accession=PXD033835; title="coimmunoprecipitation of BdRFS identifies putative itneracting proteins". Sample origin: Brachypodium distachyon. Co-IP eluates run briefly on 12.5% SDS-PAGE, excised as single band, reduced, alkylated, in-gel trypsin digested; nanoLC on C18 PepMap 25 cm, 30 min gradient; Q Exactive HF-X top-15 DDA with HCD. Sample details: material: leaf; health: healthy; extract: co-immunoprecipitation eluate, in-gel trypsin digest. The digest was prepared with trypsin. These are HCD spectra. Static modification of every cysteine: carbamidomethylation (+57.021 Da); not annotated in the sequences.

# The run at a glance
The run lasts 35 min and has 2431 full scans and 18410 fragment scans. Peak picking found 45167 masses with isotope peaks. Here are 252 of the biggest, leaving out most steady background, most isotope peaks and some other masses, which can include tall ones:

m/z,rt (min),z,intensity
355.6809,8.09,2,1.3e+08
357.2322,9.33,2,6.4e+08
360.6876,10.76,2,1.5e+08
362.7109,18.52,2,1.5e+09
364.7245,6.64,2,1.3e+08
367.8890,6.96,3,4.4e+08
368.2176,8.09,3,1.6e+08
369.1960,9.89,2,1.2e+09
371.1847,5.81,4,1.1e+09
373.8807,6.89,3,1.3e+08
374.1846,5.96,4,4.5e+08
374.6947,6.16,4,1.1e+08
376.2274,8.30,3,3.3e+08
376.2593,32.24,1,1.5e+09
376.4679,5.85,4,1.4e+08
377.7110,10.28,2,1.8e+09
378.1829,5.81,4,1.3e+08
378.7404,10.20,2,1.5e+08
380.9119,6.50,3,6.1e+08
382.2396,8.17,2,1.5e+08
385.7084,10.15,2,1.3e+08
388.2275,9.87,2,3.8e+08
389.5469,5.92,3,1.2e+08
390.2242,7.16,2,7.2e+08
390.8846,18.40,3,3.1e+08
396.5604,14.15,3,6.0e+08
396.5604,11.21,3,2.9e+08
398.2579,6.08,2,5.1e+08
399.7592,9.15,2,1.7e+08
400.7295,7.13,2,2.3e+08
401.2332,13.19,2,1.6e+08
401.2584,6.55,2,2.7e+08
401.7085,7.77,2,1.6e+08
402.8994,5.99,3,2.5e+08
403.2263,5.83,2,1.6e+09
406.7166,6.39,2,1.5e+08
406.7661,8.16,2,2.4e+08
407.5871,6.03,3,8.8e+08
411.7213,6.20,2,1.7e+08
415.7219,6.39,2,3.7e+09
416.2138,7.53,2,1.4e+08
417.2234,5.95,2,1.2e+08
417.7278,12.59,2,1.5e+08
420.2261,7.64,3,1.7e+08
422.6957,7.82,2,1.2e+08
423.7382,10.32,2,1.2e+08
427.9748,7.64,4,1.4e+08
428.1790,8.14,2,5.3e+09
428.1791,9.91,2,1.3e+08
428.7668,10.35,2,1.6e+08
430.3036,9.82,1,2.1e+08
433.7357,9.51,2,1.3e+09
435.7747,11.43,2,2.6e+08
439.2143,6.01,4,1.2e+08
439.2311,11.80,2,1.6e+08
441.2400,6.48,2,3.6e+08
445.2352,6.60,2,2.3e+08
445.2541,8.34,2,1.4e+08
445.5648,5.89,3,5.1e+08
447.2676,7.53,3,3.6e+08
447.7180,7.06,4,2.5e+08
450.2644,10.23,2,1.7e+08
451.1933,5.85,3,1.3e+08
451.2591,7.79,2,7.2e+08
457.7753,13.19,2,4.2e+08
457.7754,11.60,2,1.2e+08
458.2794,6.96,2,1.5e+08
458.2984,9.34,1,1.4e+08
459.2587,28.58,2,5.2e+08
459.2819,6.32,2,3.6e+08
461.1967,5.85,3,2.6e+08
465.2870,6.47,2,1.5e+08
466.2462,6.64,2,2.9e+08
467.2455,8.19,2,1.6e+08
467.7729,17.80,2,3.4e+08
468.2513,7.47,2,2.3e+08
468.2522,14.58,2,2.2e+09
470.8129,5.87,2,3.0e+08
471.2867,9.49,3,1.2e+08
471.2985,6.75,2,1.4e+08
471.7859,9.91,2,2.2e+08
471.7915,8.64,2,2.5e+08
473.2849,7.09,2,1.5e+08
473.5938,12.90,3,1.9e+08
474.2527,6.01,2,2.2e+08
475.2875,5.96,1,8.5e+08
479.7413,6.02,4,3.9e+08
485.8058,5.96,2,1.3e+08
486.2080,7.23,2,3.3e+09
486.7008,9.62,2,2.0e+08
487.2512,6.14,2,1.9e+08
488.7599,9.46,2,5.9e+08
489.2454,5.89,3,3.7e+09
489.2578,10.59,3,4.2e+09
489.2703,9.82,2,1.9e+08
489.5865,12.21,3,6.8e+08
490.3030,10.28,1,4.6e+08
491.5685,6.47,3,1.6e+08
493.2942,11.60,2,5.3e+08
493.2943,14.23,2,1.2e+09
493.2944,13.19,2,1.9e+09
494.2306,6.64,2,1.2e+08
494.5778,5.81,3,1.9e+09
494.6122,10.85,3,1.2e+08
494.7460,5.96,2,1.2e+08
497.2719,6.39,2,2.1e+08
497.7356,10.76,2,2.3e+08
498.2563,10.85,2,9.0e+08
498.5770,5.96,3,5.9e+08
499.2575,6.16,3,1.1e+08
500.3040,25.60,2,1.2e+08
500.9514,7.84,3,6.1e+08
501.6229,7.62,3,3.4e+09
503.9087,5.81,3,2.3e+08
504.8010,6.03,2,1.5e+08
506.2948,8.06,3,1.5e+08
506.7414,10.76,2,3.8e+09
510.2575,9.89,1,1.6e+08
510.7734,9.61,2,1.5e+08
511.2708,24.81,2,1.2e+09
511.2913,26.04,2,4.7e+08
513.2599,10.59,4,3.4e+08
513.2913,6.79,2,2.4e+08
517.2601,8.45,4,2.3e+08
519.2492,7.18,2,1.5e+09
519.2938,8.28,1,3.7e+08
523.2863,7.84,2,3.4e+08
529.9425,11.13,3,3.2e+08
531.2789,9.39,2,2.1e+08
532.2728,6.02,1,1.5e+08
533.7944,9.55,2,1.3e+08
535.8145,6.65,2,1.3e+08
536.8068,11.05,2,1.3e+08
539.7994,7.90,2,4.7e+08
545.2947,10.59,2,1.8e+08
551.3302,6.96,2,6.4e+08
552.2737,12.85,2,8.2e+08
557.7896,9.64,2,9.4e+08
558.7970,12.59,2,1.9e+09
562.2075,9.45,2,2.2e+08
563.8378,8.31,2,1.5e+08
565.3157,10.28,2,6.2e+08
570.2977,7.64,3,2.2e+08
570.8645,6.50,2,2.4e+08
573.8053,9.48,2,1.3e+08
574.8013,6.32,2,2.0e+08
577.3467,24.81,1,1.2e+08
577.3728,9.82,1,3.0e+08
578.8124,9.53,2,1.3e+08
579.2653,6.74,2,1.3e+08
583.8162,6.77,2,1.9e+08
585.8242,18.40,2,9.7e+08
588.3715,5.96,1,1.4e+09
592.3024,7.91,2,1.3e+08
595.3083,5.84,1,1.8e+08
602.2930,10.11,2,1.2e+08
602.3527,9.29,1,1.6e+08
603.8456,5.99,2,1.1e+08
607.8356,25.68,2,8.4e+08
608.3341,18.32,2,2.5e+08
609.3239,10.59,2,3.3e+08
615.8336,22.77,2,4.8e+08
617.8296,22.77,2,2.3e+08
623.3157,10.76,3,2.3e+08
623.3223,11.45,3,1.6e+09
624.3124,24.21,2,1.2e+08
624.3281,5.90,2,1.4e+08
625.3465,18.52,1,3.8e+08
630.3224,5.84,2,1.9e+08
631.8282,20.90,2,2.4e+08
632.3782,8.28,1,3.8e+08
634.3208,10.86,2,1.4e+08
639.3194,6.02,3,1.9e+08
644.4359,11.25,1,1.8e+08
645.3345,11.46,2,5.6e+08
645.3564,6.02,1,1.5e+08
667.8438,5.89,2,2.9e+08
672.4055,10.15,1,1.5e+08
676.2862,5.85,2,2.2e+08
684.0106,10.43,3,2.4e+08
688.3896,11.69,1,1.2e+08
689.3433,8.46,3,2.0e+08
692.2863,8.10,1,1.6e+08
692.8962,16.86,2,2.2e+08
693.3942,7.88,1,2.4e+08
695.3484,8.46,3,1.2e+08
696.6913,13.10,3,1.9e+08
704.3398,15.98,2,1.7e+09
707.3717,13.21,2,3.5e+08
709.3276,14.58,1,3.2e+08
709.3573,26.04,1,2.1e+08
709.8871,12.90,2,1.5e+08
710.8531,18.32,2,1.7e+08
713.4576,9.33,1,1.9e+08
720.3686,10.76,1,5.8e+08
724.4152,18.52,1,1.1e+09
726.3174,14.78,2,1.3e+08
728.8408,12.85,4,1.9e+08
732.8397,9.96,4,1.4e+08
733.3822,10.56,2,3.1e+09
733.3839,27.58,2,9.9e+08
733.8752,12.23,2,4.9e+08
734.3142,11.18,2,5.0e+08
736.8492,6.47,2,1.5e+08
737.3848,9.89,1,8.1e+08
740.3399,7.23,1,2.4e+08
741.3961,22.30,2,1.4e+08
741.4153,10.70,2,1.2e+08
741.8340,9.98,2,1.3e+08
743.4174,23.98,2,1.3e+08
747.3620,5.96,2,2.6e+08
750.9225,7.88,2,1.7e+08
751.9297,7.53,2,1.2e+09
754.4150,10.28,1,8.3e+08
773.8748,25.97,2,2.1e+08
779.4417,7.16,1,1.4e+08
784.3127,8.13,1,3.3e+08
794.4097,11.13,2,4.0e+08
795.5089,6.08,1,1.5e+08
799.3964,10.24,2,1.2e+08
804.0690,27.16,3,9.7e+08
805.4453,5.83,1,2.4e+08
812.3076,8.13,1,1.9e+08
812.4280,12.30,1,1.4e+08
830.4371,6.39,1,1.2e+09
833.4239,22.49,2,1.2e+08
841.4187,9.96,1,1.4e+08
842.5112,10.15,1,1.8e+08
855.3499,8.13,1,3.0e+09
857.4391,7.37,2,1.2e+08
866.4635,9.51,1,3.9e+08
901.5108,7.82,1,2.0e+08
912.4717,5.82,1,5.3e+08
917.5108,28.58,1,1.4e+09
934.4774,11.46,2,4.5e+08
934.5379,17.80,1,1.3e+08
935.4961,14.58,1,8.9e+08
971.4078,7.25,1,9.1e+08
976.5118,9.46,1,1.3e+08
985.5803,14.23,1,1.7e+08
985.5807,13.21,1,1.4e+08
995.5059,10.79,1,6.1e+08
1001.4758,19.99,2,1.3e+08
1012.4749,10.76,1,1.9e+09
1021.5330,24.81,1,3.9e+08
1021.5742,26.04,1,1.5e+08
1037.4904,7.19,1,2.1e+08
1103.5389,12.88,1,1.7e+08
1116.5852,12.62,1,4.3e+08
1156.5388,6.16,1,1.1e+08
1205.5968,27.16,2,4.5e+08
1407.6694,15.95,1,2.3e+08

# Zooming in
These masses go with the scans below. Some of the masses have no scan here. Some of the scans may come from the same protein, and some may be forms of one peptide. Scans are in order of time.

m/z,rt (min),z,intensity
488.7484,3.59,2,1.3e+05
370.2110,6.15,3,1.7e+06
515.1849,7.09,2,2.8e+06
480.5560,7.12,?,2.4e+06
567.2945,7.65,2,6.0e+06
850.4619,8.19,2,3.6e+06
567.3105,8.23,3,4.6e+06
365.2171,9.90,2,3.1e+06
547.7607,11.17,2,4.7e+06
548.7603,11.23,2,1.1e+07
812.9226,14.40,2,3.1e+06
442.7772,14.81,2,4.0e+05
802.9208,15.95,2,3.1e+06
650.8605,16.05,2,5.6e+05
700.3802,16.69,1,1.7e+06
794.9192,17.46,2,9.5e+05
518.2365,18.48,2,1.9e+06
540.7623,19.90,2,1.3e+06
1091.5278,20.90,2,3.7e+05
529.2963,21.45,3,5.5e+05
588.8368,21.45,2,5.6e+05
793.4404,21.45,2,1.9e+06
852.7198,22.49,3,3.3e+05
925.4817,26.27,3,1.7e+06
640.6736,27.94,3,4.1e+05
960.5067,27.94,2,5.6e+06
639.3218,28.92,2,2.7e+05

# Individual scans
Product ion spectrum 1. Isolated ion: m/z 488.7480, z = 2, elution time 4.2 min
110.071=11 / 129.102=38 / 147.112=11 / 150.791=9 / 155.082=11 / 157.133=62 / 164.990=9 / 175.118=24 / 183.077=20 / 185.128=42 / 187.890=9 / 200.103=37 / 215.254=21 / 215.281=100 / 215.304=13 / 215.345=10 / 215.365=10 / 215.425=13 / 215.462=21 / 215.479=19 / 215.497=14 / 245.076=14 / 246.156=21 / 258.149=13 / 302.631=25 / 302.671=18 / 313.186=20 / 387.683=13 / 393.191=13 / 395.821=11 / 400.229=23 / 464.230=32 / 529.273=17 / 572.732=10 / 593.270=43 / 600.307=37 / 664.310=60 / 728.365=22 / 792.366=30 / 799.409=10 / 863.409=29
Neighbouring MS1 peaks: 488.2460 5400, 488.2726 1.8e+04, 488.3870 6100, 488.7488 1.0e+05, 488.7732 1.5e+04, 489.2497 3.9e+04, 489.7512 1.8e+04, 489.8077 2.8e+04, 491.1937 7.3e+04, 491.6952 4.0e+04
Proposed peptide: IAQAEAM(+15.99)AR
Certainty: 99%
From: Small ribosomal subunit protein bS1c (LOC100823611, I1H638)
Annotation: 175.118 = y1, 246.156 = y2, 393.191 = y3, 464.230 = y4, 593.270 = y5, 664.310 = y6, 792.366 = y7, 863.409 = y8, 185.128 = b2, 313.186 = b3, 400.229 = y4-CH4SO, 529.273 = y5-CH4SO, 600.307 = y6-CH4SO, 728.365 = y7-CH4SO, 387.683 = y7-H2O(2+), 799.409 = y8-CH4SO, 157.133 = a2, 200.103 = int. AQ

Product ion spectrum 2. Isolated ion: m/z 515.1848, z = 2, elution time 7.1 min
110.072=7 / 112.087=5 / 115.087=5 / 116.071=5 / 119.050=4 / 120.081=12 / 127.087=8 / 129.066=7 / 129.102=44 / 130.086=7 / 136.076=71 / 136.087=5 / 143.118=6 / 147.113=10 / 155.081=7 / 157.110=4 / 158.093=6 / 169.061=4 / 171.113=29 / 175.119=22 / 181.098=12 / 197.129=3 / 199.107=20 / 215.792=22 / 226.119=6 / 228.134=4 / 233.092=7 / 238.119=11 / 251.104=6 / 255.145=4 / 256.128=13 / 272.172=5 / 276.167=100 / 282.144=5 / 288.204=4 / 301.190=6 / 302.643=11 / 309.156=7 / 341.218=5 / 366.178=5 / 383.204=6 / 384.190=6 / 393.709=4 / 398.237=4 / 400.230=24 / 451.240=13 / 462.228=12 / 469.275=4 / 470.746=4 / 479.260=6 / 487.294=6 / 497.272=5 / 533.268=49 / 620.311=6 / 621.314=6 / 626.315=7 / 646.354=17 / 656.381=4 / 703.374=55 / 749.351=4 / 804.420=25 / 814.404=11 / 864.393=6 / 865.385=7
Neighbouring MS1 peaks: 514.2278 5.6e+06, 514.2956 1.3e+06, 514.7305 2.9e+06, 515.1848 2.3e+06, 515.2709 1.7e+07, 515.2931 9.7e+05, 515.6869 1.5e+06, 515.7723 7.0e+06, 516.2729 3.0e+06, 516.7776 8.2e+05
Proposed peptide: unidentified

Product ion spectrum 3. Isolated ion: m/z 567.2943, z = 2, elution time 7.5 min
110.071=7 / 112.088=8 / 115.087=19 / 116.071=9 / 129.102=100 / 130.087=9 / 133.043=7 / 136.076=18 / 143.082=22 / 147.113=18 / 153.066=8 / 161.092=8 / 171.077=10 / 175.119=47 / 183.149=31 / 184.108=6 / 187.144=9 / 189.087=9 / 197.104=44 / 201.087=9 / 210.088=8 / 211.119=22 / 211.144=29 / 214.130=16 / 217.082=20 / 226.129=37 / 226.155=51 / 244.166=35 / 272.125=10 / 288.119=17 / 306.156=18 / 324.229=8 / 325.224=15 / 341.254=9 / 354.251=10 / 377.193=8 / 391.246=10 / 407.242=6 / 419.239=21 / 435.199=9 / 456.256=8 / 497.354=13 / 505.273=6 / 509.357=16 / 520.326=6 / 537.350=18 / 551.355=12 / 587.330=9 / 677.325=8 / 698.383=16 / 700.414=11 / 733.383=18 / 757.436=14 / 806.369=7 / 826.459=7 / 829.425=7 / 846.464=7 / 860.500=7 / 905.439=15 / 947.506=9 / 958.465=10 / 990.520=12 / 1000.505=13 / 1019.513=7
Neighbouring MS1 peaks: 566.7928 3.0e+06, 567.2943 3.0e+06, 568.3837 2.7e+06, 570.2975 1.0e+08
Proposed peptide: ARVELEMER at M+1
Certainty: 90%
From: Rubisco accumulation factor 1 C-terminal domain-containing protein (LOC100844485, I1I4C8)
Annotation: 175.119 = y1, 435.199 = y3, 677.325 = y5, 806.369 = y6, 905.439 = y7, 456.256 = b4, 698.383 = b6, 829.425 = b7, 958.465 = b8, 211.119 = b2-NH3, 112.088 = Imm-R-NH3

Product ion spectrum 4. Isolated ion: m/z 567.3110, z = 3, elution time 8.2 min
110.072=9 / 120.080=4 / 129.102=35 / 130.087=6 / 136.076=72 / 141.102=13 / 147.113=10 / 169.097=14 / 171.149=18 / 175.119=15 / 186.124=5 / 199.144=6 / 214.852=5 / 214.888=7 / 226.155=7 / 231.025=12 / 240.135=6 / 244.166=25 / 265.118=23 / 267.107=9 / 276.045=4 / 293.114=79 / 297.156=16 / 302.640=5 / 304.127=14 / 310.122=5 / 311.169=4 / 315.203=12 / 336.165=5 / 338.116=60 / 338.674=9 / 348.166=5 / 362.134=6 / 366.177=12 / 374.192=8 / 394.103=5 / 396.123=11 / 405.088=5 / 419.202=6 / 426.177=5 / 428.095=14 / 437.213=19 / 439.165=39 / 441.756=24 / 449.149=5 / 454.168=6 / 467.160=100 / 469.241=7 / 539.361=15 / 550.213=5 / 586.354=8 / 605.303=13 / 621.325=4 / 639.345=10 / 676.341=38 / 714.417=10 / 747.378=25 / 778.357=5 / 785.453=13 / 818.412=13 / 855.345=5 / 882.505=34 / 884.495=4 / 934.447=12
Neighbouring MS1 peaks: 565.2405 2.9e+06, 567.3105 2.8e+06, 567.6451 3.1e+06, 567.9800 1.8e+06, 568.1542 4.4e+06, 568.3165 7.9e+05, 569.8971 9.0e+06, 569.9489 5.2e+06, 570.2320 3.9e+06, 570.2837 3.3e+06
Proposed peptide: EHVAPAAAAPAQTAVAPK
Certainty: 98%
From: a variant or close relative of Ribosomal protein L19 (LOC100831315, I1GR71)
Annotation: 147.113 = y1, 244.166 = y2, 315.203 = y3, 586.354 = y6, 714.417 = y7, 785.453 = y8, 882.505 = y9, 441.756 = y9(2+), 267.107 = b2, 366.177 = b3, 437.213 = b4, 605.303 = b6, 676.341 = b7, 338.674 = b7(2+), 747.378 = b8, 374.192 = b8(2+), 818.412 = b9, 129.102 = y1-H2O, 130.087 = y1-NH3, 226.155 = y2-H2O, 348.166 = b3-H2O, 419.202 = b4-H2O, 240.135 = int. APA, 297.156 = int. PAQ, 311.169 = int. APAA, 469.241 = int. PAQTA, 110.072 = Imm-H

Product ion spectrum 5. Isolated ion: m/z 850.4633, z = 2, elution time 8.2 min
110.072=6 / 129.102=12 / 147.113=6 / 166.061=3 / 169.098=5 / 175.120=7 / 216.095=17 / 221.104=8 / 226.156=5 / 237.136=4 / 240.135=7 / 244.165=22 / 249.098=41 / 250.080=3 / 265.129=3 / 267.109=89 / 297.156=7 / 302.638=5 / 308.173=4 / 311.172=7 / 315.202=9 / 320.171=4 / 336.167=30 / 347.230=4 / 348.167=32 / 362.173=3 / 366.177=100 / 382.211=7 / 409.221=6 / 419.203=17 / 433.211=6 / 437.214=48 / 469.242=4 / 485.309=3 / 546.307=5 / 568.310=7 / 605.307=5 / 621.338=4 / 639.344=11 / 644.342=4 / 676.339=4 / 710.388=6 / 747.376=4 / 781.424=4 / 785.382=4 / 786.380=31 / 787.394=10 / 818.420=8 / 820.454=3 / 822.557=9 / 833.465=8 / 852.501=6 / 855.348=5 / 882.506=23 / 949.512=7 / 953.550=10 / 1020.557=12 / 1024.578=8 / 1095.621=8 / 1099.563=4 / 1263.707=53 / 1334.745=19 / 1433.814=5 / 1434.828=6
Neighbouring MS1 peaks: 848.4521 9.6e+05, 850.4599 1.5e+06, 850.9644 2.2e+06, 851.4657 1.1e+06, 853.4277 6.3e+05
Same neutral mass as scan 4, in a different charge state and at about the same time. The peaks in common include that scan's b6, b7, b8, b9, y1, y2, y3 and y9.
Proposed peptide: EHVAPAAAAPAQTAVAPK
Certainty: 99%
From: a variant or close relative of Ribosomal protein L19 (LOC100831315, I1GR71)
Annotation: 147.113 = y1, 244.165 = y2, 315.202 = y3, 485.309 = y5, 882.506 = y9, 953.550 = y10, 1024.578 = y11, 1095.621 = y12, 1263.707 = y14, 1334.745 = y15, 1433.814 = y16, 267.109 = b2, 366.177 = b3, 437.214 = b4, 605.307 = b6, 676.339 = b7, 747.376 = b8, 818.420 = b9, 129.102 = y1-H2O, 226.156 = y2-H2O, 249.098 = b2-H2O, 348.167 = b3-H2O, 419.203 = b4-H2O, 409.221 = a4, 169.098 = int. AP, 237.136 = int. HV, 240.135 = int. APA, 297.156 = int. PAQ, 308.173 = int. HVA, 311.172 = int. APAA, 382.211 = int. PAAAA, 469.242 = int. PAQTA, 568.310 = int. PAQTAV, 110.072 = Imm-H, 1434.828 = y16 13C

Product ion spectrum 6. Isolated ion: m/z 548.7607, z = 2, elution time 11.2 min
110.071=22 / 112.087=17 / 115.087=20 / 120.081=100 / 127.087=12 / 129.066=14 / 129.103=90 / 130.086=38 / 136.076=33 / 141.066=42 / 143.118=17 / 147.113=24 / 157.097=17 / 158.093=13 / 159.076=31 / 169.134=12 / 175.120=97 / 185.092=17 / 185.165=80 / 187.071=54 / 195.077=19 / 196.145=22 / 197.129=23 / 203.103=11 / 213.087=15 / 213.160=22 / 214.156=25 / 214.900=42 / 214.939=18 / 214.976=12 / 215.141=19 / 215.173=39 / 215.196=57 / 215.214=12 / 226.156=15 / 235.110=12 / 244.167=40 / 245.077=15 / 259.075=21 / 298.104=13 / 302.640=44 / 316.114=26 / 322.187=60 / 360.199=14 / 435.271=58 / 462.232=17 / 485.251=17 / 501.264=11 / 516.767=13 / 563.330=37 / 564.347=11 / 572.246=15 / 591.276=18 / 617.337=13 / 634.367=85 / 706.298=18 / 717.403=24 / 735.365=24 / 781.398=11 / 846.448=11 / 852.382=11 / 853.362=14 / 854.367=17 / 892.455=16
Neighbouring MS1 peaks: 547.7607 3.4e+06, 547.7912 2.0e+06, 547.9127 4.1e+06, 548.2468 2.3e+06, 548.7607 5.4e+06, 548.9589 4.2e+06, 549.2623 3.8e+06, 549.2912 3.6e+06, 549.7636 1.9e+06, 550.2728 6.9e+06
Proposed peptide: ADEM(+15.99)AQIFR
Certainty: 99%
From: Small ribosomal subunit protein bS1c (LOC100823611, I1H638)
Annotation: 175.120 = y1, 322.187 = y2, 435.271 = y3, 563.330 = y4, 634.367 = y5, 781.398 = y6, 187.071 = b2, 316.114 = b3, 158.093 = y1-NH3, 617.337 = y5-NH3, 717.403 = y6-CH4SO, 846.448 = y7-CH4SO, 298.104 = b3-H2O, 159.076 = a2, 112.087 = Imm-R-NH3, 120.081 = Imm-F

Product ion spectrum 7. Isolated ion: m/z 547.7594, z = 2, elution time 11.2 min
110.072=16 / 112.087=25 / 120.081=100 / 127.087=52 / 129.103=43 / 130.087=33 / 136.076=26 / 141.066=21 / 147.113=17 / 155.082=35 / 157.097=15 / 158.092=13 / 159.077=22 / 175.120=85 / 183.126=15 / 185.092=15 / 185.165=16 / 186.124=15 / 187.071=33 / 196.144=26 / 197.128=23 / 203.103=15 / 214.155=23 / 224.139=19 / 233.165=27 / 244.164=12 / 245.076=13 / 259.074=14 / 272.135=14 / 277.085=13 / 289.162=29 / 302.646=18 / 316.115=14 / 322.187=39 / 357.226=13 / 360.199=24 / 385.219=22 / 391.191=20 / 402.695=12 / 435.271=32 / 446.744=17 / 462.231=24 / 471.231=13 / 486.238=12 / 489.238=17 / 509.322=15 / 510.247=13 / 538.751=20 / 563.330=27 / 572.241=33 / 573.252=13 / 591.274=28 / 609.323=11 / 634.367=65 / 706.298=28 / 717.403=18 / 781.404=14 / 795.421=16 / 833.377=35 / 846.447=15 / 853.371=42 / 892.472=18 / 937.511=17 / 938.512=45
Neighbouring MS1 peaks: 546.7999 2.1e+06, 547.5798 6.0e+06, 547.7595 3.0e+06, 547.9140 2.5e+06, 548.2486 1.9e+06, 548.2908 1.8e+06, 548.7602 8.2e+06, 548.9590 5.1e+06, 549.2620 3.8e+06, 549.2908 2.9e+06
Proposed peptide: QLFDEASER
Certainty: 99%
From: Small ribosomal subunit protein bS1c (LOC100823611, I1H638)
Annotation: 175.120 = y1, 391.191 = y3, 462.231 = y4, 591.274 = y5, 706.298 = y6, 853.371 = y7, 158.092 = y1-NH3, 224.139 = b2-H2O, 486.238 = b4-H2O, 214.155 = a2, 538.751 = precursor-H2O(2+), 316.115 = int. DEA, 112.087 = Imm-R-NH3, 120.081 = Imm-F

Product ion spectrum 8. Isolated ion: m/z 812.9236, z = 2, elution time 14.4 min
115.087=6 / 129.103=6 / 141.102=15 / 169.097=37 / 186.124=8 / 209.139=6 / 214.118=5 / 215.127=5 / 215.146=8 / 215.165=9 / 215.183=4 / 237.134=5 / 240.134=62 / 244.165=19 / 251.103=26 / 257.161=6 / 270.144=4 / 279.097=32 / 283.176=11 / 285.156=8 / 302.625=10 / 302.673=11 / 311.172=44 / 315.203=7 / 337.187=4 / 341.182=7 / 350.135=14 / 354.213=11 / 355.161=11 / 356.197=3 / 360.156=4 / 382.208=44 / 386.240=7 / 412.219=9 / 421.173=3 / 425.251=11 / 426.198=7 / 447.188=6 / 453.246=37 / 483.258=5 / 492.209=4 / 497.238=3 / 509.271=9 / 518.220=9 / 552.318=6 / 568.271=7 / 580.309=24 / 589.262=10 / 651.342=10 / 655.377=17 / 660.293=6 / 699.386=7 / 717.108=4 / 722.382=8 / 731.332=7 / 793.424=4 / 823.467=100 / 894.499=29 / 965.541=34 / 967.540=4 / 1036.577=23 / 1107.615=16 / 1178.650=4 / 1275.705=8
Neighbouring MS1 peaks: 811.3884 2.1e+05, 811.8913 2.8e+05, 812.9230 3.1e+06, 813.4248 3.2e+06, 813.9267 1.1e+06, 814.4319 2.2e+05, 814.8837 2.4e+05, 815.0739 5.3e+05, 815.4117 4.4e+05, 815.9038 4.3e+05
Proposed peptide: DYAPAAAAAPAPTAAAPK
Certainty: 99%
From: Ribosomal protein L19 (LOC100831315, I1GR71)
Annotation: 244.165 = y2, 315.203 = y3, 386.240 = y4, 655.377 = y7, 823.467 = y9, 894.499 = y10, 965.541 = y11, 1036.577 = y12, 1107.615 = y13, 1178.650 = y14, 1275.705 = y15, 279.097 = b2, 350.135 = b3, 447.188 = b4, 518.220 = b5, 589.262 = b6, 660.293 = b7, 731.332 = b8, 129.103 = y1-H2O, 251.103 = a2, 141.102 = int. AP-CO, 169.097 = int. AP, 214.118 = int. AAA, 240.134 = int. APA, 270.144 = int. APT, 285.156 = int. AAAA, 311.172 = int. APAA, 337.187 = int. APAP, 341.182 = int. APTA, 382.208 = int. PAAAA, 412.219 = int. PTAAA, 453.246 = int. PAAAAA, 509.271 = int. PAPTAA

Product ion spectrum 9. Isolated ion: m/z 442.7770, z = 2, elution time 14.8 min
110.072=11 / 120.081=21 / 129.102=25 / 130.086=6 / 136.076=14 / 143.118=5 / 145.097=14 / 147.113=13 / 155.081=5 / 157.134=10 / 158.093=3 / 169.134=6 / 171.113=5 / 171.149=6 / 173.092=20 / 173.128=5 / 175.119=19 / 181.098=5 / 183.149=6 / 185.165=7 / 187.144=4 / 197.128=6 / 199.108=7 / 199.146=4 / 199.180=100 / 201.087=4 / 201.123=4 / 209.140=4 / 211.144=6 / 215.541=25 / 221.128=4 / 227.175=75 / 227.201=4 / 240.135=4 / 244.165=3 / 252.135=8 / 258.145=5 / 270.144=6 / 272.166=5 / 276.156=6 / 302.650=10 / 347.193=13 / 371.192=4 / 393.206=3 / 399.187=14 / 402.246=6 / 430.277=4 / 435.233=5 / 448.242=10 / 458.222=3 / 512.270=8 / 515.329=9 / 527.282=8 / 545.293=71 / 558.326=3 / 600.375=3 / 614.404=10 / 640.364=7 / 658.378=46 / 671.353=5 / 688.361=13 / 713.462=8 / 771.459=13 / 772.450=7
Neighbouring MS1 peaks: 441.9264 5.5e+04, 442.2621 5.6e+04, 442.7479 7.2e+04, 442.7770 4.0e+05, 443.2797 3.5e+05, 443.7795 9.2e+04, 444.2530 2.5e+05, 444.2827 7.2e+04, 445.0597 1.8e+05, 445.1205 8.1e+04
Proposed peptide: ILLPTAEK
Certainty: 99%
From: Aminopeptidase (BRADI_4g28767v3, A0A0Q3ER89)
Annotation: 147.113 = y1, 276.156 = y2, 347.193 = y3, 448.242 = y4, 545.293 = y5, 658.378 = y6, 771.459 = y7, 227.175 = b2, 129.102 = y1-H2O, 130.086 = y1-NH3, 258.145 = y2-H2O, 527.282 = y5-H2O, 640.364 = y6-H2O, 199.180 = a2, 145.097 = int. TA-CO, 155.081 = int. TA-H2O, 171.113 = int. PT-CO, 173.092 = int. TA, 181.098 = int. PT-H2O, 183.149 = int. LP-CO, 199.108 = int. PT, 201.087 = int. AE, 211.144 = int. LP, 252.135 = int. PTA-H2O, 270.144 = int. PTA, 399.187 = int. PTAE

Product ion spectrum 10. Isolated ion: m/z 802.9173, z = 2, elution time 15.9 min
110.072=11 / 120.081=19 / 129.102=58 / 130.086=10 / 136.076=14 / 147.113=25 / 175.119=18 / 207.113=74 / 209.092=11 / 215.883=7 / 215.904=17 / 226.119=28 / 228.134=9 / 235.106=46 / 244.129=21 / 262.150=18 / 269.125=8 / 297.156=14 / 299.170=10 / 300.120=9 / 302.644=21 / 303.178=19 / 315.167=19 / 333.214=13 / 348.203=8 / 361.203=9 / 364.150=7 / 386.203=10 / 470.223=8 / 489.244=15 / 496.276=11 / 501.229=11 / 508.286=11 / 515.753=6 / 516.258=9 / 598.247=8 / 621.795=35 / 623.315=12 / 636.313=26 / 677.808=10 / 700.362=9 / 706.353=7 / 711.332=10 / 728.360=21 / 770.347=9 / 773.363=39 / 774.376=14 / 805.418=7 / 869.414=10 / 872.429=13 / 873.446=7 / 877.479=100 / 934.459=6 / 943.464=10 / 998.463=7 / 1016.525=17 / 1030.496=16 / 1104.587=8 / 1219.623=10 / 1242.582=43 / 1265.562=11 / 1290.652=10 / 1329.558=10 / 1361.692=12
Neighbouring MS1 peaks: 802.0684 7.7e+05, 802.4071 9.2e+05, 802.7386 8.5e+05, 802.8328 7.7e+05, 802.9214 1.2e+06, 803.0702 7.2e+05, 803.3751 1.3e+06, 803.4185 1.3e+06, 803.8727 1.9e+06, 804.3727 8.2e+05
Proposed peptide: DKAADNIPGNLYSVK
Certainty: 99%
From: Photosystem II stability/assembly factor (LOC100843413, A0A0Q3H0S0)
Annotation: 147.113 = y1, 333.214 = y3, 496.276 = y4, 877.479 = y8, 1104.587 = y10, 1219.623 = y11, 1290.652 = y12, 1361.692 = y13, 244.129 = b2, 315.167 = b3, 386.203 = b4, 501.229 = b5, 728.360 = b7, 129.102 = y1-H2O, 130.086 = y1-NH3, 226.119 = b2-H2O, 297.156 = b3-H2O, 598.247 = b6-NH3, 711.332 = b7-NH3, 700.362 = a7, 269.125 = int. PGN, 136.076 = Imm-Y

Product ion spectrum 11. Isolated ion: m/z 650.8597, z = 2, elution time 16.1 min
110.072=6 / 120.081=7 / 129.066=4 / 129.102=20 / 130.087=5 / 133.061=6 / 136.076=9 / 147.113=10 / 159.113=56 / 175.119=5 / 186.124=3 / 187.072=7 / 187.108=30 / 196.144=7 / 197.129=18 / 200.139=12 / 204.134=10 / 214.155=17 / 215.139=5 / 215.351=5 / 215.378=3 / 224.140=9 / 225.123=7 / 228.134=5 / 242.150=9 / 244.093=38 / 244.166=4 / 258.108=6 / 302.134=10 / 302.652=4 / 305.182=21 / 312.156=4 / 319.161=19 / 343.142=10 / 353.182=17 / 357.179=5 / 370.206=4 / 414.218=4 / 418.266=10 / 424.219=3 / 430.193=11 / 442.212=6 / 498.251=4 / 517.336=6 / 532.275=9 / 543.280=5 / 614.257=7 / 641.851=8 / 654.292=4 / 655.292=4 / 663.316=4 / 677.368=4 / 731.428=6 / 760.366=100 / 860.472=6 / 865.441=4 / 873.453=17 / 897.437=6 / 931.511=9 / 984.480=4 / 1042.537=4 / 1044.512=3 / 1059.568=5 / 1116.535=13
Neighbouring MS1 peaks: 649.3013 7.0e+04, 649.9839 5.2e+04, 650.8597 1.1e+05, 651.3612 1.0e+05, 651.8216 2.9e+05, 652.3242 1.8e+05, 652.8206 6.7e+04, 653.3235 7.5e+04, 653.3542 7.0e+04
Proposed peptide: QLQAEDVVITGK
Certainty: 99%
From: Small ribosomal subunit protein bS1c (LOC100823611, I1H638)
Annotation: 147.113 = y1, 204.134 = y2, 305.182 = y3, 418.266 = y4, 517.336 = y5, 731.428 = y7, 860.472 = y8, 931.511 = y9, 1059.568 = y10, 242.150 = b2, 370.206 = b3, 129.102 = y1-H2O, 130.087 = y1-NH3, 186.124 = y2-H2O, 187.108 = y2-NH3, 1042.537 = y10-NH3, 224.140 = b2-H2O, 225.123 = b2-NH3, 353.182 = b3-NH3, 424.219 = b4-NH3, 865.441 = b8-H2O, 214.155 = a2, 641.851 = precursor-H2O(2+)

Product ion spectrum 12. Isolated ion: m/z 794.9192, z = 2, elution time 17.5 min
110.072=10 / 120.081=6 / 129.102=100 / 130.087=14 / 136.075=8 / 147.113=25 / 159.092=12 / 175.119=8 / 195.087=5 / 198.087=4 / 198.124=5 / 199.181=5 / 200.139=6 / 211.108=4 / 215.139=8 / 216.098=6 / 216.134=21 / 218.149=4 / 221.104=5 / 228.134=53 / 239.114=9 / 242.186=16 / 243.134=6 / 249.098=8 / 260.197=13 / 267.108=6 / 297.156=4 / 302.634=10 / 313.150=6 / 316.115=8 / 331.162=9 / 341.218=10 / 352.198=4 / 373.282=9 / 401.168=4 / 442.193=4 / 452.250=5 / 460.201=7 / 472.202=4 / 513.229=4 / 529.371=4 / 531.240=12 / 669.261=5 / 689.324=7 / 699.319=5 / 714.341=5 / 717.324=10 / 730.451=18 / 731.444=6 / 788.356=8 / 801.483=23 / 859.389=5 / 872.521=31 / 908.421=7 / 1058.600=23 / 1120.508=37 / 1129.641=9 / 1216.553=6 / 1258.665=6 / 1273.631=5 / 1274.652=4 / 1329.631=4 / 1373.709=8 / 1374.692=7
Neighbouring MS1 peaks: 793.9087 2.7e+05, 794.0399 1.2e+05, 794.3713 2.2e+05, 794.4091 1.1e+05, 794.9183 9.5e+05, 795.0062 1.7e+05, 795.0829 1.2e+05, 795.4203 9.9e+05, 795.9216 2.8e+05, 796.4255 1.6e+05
Proposed peptide: SKDEAWAAGGSGVLLK
Certainty: 99%
From: Photosystem II stability/assembly factor (LOC100843413, A0A0Q3H0S0)
Annotation: 147.113 = y1, 260.197 = y2, 373.282 = y3, 529.371 = y5, 730.451 = y8, 801.483 = y9, 872.521 = y10, 1058.600 = y11, 1129.641 = y12, 1258.665 = y13, 1373.709 = y14, 216.134 = b2, 331.162 = b3, 460.201 = b4, 531.240 = b5, 717.324 = b6, 788.356 = b7, 859.389 = b8, 1216.553 = b13, 1329.631 = b14, 129.102 = y1-H2O, 130.087 = y1-NH3, 242.186 = y2-H2O, 198.124 = b2-H2O, 313.150 = b3-H2O, 442.193 = b4-H2O, 513.229 = b5-H2O, 699.319 = b6-H2O, 689.324 = a6, 316.115 = int. DEA, 159.092 = Imm-W

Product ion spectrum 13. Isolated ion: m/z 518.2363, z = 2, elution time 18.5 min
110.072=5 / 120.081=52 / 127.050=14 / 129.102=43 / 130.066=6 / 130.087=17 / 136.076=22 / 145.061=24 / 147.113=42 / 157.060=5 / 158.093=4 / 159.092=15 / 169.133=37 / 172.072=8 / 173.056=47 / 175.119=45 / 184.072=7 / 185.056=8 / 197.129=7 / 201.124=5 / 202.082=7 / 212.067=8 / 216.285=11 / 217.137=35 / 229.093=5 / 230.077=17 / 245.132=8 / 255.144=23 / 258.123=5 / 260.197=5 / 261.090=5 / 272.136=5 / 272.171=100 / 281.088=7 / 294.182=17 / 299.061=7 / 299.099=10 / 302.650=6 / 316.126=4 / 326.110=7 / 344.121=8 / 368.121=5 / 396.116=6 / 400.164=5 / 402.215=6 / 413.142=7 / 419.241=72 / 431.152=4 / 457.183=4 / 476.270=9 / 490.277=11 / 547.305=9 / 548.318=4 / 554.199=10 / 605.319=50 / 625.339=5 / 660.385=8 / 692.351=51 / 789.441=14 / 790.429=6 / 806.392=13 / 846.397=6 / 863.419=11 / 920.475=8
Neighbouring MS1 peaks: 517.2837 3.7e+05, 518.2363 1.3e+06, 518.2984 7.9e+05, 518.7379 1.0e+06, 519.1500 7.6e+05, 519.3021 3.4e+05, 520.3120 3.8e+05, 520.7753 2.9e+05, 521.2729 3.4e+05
Proposed peptide: DGGNSWFPR
Certainty: 99%
From: Photosystem II stability/assembly factor (LOC100843413, A0A0Q3H0S0)
Annotation: 175.119 = y1, 272.171 = y2, 419.241 = y3, 605.319 = y4, 692.351 = y5, 806.392 = y6, 863.419 = y7, 173.056 = b2, 230.077 = b3, 344.121 = b4, 431.152 = b5, 158.093 = y1-NH3, 255.144 = y2-NH3, 402.215 = y3-NH3, 846.397 = y7-NH3, 212.067 = b3-H2O, 326.110 = b4-H2O, 413.142 = b5-H2O, 145.061 = a2, 202.082 = a3, 316.126 = a4, 172.072 = int. GN, 229.093 = int. GGN, 120.081 = Imm-F, 159.092 = Imm-W

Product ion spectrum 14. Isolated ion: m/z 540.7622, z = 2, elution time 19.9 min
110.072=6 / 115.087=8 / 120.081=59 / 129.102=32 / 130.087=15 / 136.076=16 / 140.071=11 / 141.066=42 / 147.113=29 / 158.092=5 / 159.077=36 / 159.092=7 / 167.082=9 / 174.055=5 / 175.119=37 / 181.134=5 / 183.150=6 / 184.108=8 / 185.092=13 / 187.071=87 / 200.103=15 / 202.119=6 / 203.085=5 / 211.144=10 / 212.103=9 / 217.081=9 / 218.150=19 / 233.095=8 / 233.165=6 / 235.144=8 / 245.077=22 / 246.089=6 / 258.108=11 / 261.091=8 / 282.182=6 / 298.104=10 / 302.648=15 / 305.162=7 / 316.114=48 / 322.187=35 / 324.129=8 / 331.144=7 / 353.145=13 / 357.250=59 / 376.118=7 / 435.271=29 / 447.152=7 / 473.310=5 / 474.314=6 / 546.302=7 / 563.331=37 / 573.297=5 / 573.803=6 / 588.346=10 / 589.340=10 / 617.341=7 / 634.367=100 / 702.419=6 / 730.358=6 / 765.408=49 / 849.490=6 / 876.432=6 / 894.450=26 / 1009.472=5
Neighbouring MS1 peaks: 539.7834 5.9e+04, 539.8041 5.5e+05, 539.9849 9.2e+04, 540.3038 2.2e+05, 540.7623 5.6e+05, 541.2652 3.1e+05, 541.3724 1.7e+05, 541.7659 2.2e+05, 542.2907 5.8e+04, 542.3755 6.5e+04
Relative to scan 6, the neutral mass is about 16.00 Da lighter. Shared peaks include that scan's b2, b3, y1, y2, y3, y4 and y5. Moved by the same mass: scan 6's y6 to 765.408.
Proposed peptide: ADEMAQIFR
Certainty: 99%
From: Small ribosomal subunit protein bS1c (LOC100823611, I1H638)
Annotation: 175.119 = y1, 322.187 = y2, 435.271 = y3, 563.331 = y4, 634.367 = y5, 765.408 = y6, 894.450 = y7, 1009.472 = y8, 187.071 = b2, 316.114 = b3, 447.152 = b4, 158.092 = y1-NH3, 305.162 = y2-NH3, 546.302 = y4-NH3, 617.341 = y5-NH3, 876.432 = y7-H2O, 298.104 = b3-H2O, 159.077 = a2, 200.103 = int. AQ, 203.085 = int. MA, 217.081 = int. DE-CO, 233.095 = int. EM-CO, 245.077 = int. DE, 261.091 = int. EM, 331.144 = int. MAQ, 376.118 = int. DEM, 120.081 = Imm-F

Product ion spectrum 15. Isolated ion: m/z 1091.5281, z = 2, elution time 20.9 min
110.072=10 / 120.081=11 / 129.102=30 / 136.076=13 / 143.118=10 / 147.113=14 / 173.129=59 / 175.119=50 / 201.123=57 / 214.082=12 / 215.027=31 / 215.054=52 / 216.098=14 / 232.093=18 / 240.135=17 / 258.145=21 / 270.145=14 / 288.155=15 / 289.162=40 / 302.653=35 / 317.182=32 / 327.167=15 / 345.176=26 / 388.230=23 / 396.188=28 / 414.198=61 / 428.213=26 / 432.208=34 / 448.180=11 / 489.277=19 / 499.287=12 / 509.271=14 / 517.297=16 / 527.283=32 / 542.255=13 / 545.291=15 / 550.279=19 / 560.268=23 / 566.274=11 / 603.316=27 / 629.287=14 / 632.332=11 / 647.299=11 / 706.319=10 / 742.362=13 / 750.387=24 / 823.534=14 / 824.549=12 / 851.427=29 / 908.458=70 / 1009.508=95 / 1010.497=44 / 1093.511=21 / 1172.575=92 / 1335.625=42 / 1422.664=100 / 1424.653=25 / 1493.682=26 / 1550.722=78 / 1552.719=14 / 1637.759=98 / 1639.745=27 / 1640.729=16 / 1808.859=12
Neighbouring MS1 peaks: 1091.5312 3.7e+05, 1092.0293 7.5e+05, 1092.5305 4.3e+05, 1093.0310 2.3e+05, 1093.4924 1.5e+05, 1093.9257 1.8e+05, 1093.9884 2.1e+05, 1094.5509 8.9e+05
Proposed peptide: TVSSGISGASYYTGTFNTVNR
Certainty: 98%
From: Photosystem II stability/assembly factor (LOC100843413, A0A0Q3H0S0)
Annotation: 175.119 = y1, 289.162 = y2, 388.230 = y3, 489.277 = y4, 603.316 = y5, 750.387 = y6, 851.427 = y7, 908.458 = y8, 1009.508 = y9, 1172.575 = y10, 1335.625 = y11, 1422.664 = y12, 1493.682 = y13, 1550.722 = y14, 1637.759 = y15, 201.123 = b2, 288.155 = b3, 432.208 = b5, 545.291 = b6, 632.332 = b7, 270.145 = b3-H2O, 414.198 = b5-H2O, 527.283 = b6-H2O, 742.362 = b9-H2O, 173.129 = a2, 517.297 = a6, 214.082 = int. SSG-H2O, 216.098 = int. NT, 232.093 = int. SSG, 240.135 = int. SGI-H2O, 258.145 = int. SGI, 345.176 = int. SSGI, 120.081 = Imm-F, 136.076 = Imm-Y

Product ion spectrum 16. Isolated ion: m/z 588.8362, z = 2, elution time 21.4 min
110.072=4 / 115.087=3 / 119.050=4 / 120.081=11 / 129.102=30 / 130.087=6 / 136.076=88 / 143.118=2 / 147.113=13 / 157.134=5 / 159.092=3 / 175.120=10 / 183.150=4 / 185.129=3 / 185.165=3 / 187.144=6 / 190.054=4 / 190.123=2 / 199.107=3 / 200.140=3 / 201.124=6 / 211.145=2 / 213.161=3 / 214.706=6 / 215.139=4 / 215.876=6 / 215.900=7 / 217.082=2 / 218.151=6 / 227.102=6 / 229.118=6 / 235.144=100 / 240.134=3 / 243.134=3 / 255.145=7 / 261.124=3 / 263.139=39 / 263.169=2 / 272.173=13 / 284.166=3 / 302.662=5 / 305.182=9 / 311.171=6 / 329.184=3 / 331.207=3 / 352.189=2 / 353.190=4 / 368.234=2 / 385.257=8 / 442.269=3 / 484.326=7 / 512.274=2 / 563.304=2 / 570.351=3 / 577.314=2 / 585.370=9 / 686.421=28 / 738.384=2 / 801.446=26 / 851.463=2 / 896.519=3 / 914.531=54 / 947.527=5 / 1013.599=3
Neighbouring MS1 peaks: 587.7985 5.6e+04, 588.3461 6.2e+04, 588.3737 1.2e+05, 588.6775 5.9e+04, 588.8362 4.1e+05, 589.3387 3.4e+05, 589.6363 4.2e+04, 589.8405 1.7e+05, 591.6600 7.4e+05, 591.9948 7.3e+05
Proposed peptide: YVLDTTVLPR
Certainty: 99%
From: tricin synthase (LOC100835440, I1I899)
Annotation: 175.120 = y1, 272.173 = y2, 385.257 = y3, 484.326 = y4, 585.370 = y5, 686.421 = y6, 801.446 = y7, 914.531 = y8, 1013.599 = y9, 263.139 = b2, 255.145 = y2-NH3, 368.234 = y3-NH3, 896.519 = y8-H2O, 235.144 = a2, 183.150 = int. LP-CO, 185.165 = int. VL-CO, 201.124 = int. TV, 211.145 = int. LP, 213.161 = int. VL, 217.082 = int. DT, 229.118 = int. LD, 136.076 = Imm-Y

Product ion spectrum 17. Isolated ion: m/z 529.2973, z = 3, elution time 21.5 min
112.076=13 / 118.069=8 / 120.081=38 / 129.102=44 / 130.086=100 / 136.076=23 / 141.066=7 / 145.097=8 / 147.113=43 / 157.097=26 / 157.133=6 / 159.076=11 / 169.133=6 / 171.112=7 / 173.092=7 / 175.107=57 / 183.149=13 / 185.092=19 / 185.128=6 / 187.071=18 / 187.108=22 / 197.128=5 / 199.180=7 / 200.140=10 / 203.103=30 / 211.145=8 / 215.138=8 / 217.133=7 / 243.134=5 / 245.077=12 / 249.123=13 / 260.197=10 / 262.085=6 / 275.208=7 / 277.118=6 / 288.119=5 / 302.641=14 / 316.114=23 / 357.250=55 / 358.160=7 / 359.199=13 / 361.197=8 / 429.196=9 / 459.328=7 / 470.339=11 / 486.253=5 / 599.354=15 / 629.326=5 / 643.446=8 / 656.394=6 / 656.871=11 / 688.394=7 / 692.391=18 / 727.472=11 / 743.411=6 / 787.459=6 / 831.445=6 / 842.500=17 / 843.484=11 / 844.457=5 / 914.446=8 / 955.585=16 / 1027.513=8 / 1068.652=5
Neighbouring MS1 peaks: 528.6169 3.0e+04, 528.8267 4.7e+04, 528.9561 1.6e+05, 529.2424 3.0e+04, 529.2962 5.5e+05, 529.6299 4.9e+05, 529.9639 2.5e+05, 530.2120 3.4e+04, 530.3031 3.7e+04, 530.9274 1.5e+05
Proposed peptide: TTADELLDKEIPLK
Certainty: 99%
From: Small ribosomal subunit protein bS1c (LOC100823611, I1H638)
Annotation: 147.113 = y1, 260.197 = y2, 357.250 = y3, 470.339 = y4, 727.472 = y6, 842.500 = y7, 955.585 = y8, 599.354 = y10(2+), 656.871 = y11(2+), 692.391 = y12(2+), 203.103 = b2, 129.102 = y1-H2O, 130.086 = y1-NH3, 185.092 = b2-H2O, 175.107 = a2, 145.097 = int. TA-CO, 159.076 = int. AD-CO, 173.092 = int. TA, 183.149 = int. IP-CO, 187.071 = int. AD, 211.145 = int. IP, 215.138 = int. EL-CO, 243.134 = int. EL, 245.077 = int. DE, 288.119 = int. TAD, 316.114 = int. ADE, 358.160 = int. DEL, 429.196 = int. ADEL, 486.253 = int. LDKE

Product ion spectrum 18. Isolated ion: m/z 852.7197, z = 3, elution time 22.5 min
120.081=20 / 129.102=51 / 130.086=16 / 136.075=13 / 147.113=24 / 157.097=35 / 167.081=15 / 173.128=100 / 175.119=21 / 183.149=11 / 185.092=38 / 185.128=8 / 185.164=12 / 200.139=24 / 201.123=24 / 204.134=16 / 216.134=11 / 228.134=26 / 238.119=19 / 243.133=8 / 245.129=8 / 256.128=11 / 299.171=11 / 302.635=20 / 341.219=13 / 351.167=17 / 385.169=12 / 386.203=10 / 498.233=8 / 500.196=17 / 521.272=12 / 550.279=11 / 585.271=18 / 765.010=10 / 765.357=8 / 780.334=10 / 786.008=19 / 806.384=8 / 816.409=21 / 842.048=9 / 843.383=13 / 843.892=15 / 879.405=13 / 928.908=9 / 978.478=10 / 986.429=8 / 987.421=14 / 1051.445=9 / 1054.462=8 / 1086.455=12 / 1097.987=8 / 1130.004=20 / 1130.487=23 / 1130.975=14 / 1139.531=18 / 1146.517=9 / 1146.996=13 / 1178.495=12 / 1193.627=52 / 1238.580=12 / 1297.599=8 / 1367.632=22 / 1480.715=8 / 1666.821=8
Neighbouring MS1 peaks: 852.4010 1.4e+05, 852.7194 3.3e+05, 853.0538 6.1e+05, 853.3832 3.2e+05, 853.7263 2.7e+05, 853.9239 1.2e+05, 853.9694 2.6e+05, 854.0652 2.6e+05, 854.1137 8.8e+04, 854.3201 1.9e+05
Proposed peptide: SIPSAEDEDFNYRFNSVSFM(+15.99)GK
Certainty: 90%
From: Photosystem II stability/assembly factor (LOC100843413, A0A0Q3H0S0)
Annotation: 147.113 = y1, 204.134 = y2, 351.167 = y3, 498.233 = y4, 585.271 = y5, 928.908 = y15(2+), 1086.455 = y18(2+), 1130.004 = y19(2+), 1178.495 = y20(2+), 786.008 = y20(3+), 201.123 = b2, 986.429 = b17(2+), 129.102 = y1-H2O, 130.086 = y1-NH3, 521.272 = y5-CH4SO, 1054.462 = y18-CH4SO(2+), 1097.987 = y19-CH4SO(2+), 173.128 = a2, 238.119 = int. PSA-H2O, 256.128 = int. PSA, 385.169 = int. PSAE, 500.196 = int. PSAED, 120.081 = Imm-F, 136.075 = Imm-Y

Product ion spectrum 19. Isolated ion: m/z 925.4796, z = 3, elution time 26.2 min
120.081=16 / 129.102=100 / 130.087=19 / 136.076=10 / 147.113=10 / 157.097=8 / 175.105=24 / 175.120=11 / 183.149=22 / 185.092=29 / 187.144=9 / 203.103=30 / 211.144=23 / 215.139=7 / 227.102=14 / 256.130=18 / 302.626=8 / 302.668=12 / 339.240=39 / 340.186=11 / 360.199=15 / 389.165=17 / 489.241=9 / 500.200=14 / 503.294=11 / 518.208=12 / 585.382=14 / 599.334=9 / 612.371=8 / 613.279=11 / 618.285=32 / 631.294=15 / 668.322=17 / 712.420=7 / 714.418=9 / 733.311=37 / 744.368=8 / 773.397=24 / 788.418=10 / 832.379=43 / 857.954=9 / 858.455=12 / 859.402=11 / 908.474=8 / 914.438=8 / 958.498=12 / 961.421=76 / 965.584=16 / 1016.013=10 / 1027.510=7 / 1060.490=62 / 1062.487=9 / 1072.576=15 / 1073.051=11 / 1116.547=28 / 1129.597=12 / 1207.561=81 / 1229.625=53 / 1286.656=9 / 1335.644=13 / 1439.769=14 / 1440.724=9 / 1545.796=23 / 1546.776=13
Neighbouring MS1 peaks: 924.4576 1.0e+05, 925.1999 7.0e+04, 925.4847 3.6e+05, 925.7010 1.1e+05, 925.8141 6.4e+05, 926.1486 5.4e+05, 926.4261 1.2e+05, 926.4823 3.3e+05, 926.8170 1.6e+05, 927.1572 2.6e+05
Relative to scan 17, the neutral mass is about 1188.55 Da heavier. Shared peaks include that scan's b2. Shifted by that mass, divided by the ion's charge: that scan's y1 to 1335.644 (y11 here), y3 to 1545.796 (y13 here), y12(2+) to 1286.656 (y22(2+) here).
Proposed peptide: TTADELLDKEIPLKFVEVDEEQGR
Certainty: 99%
From: Small ribosomal subunit protein bS1c (LOC100823611, I1H638)
Annotation: 175.120 = y1, 360.199 = y3, 489.241 = y4, 618.285 = y5, 733.311 = y6, 832.379 = y7, 961.421 = y8, 1060.490 = y9, 1207.561 = y10, 1335.644 = y11, 668.322 = y11(2+), 1545.796 = y13, 773.397 = y13(2+), 958.498 = y16(2+), 1016.013 = y17(2+), 1072.576 = y18(2+), 1286.656 = y22(2+), 203.103 = b2, 389.165 = b4, 518.208 = b5, 631.294 = b6, 744.368 = b7, 859.402 = b8, 1116.547 = b10, 1229.625 = b11, 1439.769 = b13, 857.954 = b15(2+), 185.092 = b2-H2O, 256.130 = b3-H2O, 500.200 = b5-H2O, 613.279 = b6-H2O, 175.105 = a2, 183.149 = int. IP-CO, 211.144 = int. IP, 339.240 = int. PLK, 340.186 = int. EIP, 714.418 = int. PLKFVE, 120.081 = Imm-F, 858.455 = b15(2+) 13C

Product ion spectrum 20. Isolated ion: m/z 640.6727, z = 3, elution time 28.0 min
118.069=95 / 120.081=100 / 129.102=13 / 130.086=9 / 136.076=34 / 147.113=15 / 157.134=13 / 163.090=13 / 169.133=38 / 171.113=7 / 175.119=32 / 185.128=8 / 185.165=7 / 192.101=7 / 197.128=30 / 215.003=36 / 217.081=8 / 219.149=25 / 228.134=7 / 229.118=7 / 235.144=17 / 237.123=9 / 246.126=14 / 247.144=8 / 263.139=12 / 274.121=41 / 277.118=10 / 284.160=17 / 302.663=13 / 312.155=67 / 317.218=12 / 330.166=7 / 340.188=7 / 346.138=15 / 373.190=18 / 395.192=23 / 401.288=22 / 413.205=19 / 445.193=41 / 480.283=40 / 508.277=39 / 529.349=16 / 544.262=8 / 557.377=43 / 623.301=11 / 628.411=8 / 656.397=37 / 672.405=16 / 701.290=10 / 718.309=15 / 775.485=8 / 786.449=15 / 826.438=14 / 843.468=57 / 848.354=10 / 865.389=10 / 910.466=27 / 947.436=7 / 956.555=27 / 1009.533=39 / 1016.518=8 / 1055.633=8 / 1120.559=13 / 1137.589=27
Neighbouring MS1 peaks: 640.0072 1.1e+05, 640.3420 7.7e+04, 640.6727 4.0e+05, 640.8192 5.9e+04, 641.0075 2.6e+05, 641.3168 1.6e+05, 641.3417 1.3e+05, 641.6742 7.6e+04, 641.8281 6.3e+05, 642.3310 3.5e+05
Proposed peptide: FVGDNQGFVLGNDGVLLR
Certainty: 99%
From: Photosystem II stability/assembly factor (LOC100843413, A0A0Q3H0S0)
Annotation: 175.119 = y1, 401.288 = y3, 557.377 = y5, 672.405 = y6, 786.449 = y7, 843.468 = y8, 956.555 = y9, 247.144 = b2, 865.389 = b8, 826.438 = y8-NH3, 701.290 = b7-NH3, 848.354 = b8-NH3, 947.436 = b9-NH3, 219.149 = a2, 120.081 = Imm-F

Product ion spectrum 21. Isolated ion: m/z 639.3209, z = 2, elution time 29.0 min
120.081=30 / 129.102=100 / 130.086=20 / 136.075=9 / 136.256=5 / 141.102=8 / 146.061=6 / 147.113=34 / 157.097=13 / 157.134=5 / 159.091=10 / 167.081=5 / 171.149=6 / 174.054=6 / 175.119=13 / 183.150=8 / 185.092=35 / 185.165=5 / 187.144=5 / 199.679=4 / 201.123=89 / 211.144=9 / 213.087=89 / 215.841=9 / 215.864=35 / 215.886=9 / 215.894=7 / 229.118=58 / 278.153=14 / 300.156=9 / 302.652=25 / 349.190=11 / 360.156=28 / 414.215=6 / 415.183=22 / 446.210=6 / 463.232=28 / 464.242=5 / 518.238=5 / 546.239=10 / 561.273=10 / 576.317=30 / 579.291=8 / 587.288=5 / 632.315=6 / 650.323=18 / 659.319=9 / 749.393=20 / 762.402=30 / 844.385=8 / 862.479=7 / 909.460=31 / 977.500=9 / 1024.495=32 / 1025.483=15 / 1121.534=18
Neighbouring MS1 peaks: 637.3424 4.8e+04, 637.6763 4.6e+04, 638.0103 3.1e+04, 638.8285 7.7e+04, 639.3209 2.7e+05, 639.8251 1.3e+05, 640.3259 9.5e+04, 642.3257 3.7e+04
Proposed peptide: GVPDFWLNAMK
Certainty: 99%
From: Nucleosome assembly protein (LOC100827771, I1HH31)
Annotation: 147.113 = y1, 278.153 = y2, 349.190 = y3, 463.232 = y4, 576.317 = y5, 762.402 = y6, 909.460 = y7, 1024.495 = y8, 1121.534 = y9, 561.273 = y9(2+), 157.097 = b2, 130.086 = y1-NH3, 446.210 = y4-NH3, 129.102 = a2, 360.156 = int. PDF, 414.215 = int. WLN, 659.319 = int. PDFWL, 120.081 = Imm-F, 159.091 = Imm-W

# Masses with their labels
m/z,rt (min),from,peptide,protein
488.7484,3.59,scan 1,IAQAEAM(+15.99)AR,Small ribosomal subunit protein bS1c (I1H638)
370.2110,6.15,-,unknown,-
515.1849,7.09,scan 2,unknown,-
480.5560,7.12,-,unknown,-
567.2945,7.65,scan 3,ARVELEMER at M+1,Rubisco accumulation factor 1 C-terminal domain-containing protein (I1I4C8)
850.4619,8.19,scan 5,EHVAPAAAAPAQTAVAPK,a variant or close relative of Ribosomal protein L19 (I1GR71)
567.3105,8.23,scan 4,EHVAPAAAAPAQTAVAPK,a variant or close relative of Ribosomal protein L19 (I1GR71)
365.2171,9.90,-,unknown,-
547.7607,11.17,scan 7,QLFDEASER,Small ribosomal subunit protein bS1c (I1H638)
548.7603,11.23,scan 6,ADEM(+15.99)AQIFR,Small ribosomal subunit protein bS1c (I1H638)
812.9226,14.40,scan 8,DYAPAAAAAPAPTAAAPK,Ribosomal protein L19 (I1GR71)
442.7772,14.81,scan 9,ILLPTAEK,Aminopeptidase (A0A0Q3ER89)
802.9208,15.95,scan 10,DKAADNIPGNLYSVK,Photosystem II stability/assembly factor (A0A0Q3H0S0)
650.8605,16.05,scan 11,QLQAEDVVITGK,Small ribosomal subunit protein bS1c (I1H638)
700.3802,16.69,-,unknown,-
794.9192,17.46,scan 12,SKDEAWAAGGSGVLLK,Photosystem II stability/assembly factor (A0A0Q3H0S0)
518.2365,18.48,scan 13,DGGNSWFPR,Photosystem II stability/assembly factor (A0A0Q3H0S0)
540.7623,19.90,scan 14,ADEMAQIFR,Small ribosomal subunit protein bS1c (I1H638)
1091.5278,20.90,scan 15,TVSSGISGASYYTGTFNTVNR,Photosystem II stability/assembly factor (A0A0Q3H0S0)
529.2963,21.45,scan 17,TTADELLDKEIPLK,Small ribosomal subunit protein bS1c (I1H638)
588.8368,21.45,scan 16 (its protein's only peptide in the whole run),YVLDTTVLPR,tricin synthase (I1I899) (rests on one peptide)
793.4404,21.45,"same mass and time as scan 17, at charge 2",TTADELLDKEIPLK,Small ribosomal subunit protein bS1c (I1H638)
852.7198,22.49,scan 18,SIPSAEDEDFNYRFNSVSFM(+15.99)GK,Photosystem II stability/assembly factor (A0A0Q3H0S0)
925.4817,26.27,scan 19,TTADELLDKEIPLKFVEVDEEQGR,Small ribosomal subunit protein bS1c (I1H638)
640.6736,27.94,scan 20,FVGDNQGFVLGNDGVLLR,Photosystem II stability/assembly factor (A0A0Q3H0S0)
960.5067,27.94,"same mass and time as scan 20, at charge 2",FVGDNQGFVLGNDGVLLR,Photosystem II stability/assembly factor (A0A0Q3H0S0)
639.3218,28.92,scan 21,GVPDFWLNAMK,Nucleosome assembly protein (I1HH31)

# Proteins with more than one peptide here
- Scans 1, 6, 7, 11, 14, 17 and 19: 6 peptides of Small ribosomal subunit protein bS1c (LOC100823611, I1H638). These scans cover residues 51-59, 172-183, 212-235, 342-350 and 353-361 of its 401 residues.
- Scans 4, 5 and 8: 2 peptides of Ribosomal protein L19 (LOC100831315, I1GR71) or of its close relatives.
- Scans 10, 12, 13, 15, 18 and 20: 6 peptides of Photosystem II stability/assembly factor (LOC100843413, A0A0Q3H0S0). These scans cover residues 111-141, 220-240, 328-343 and 354-386 of its 389 residues.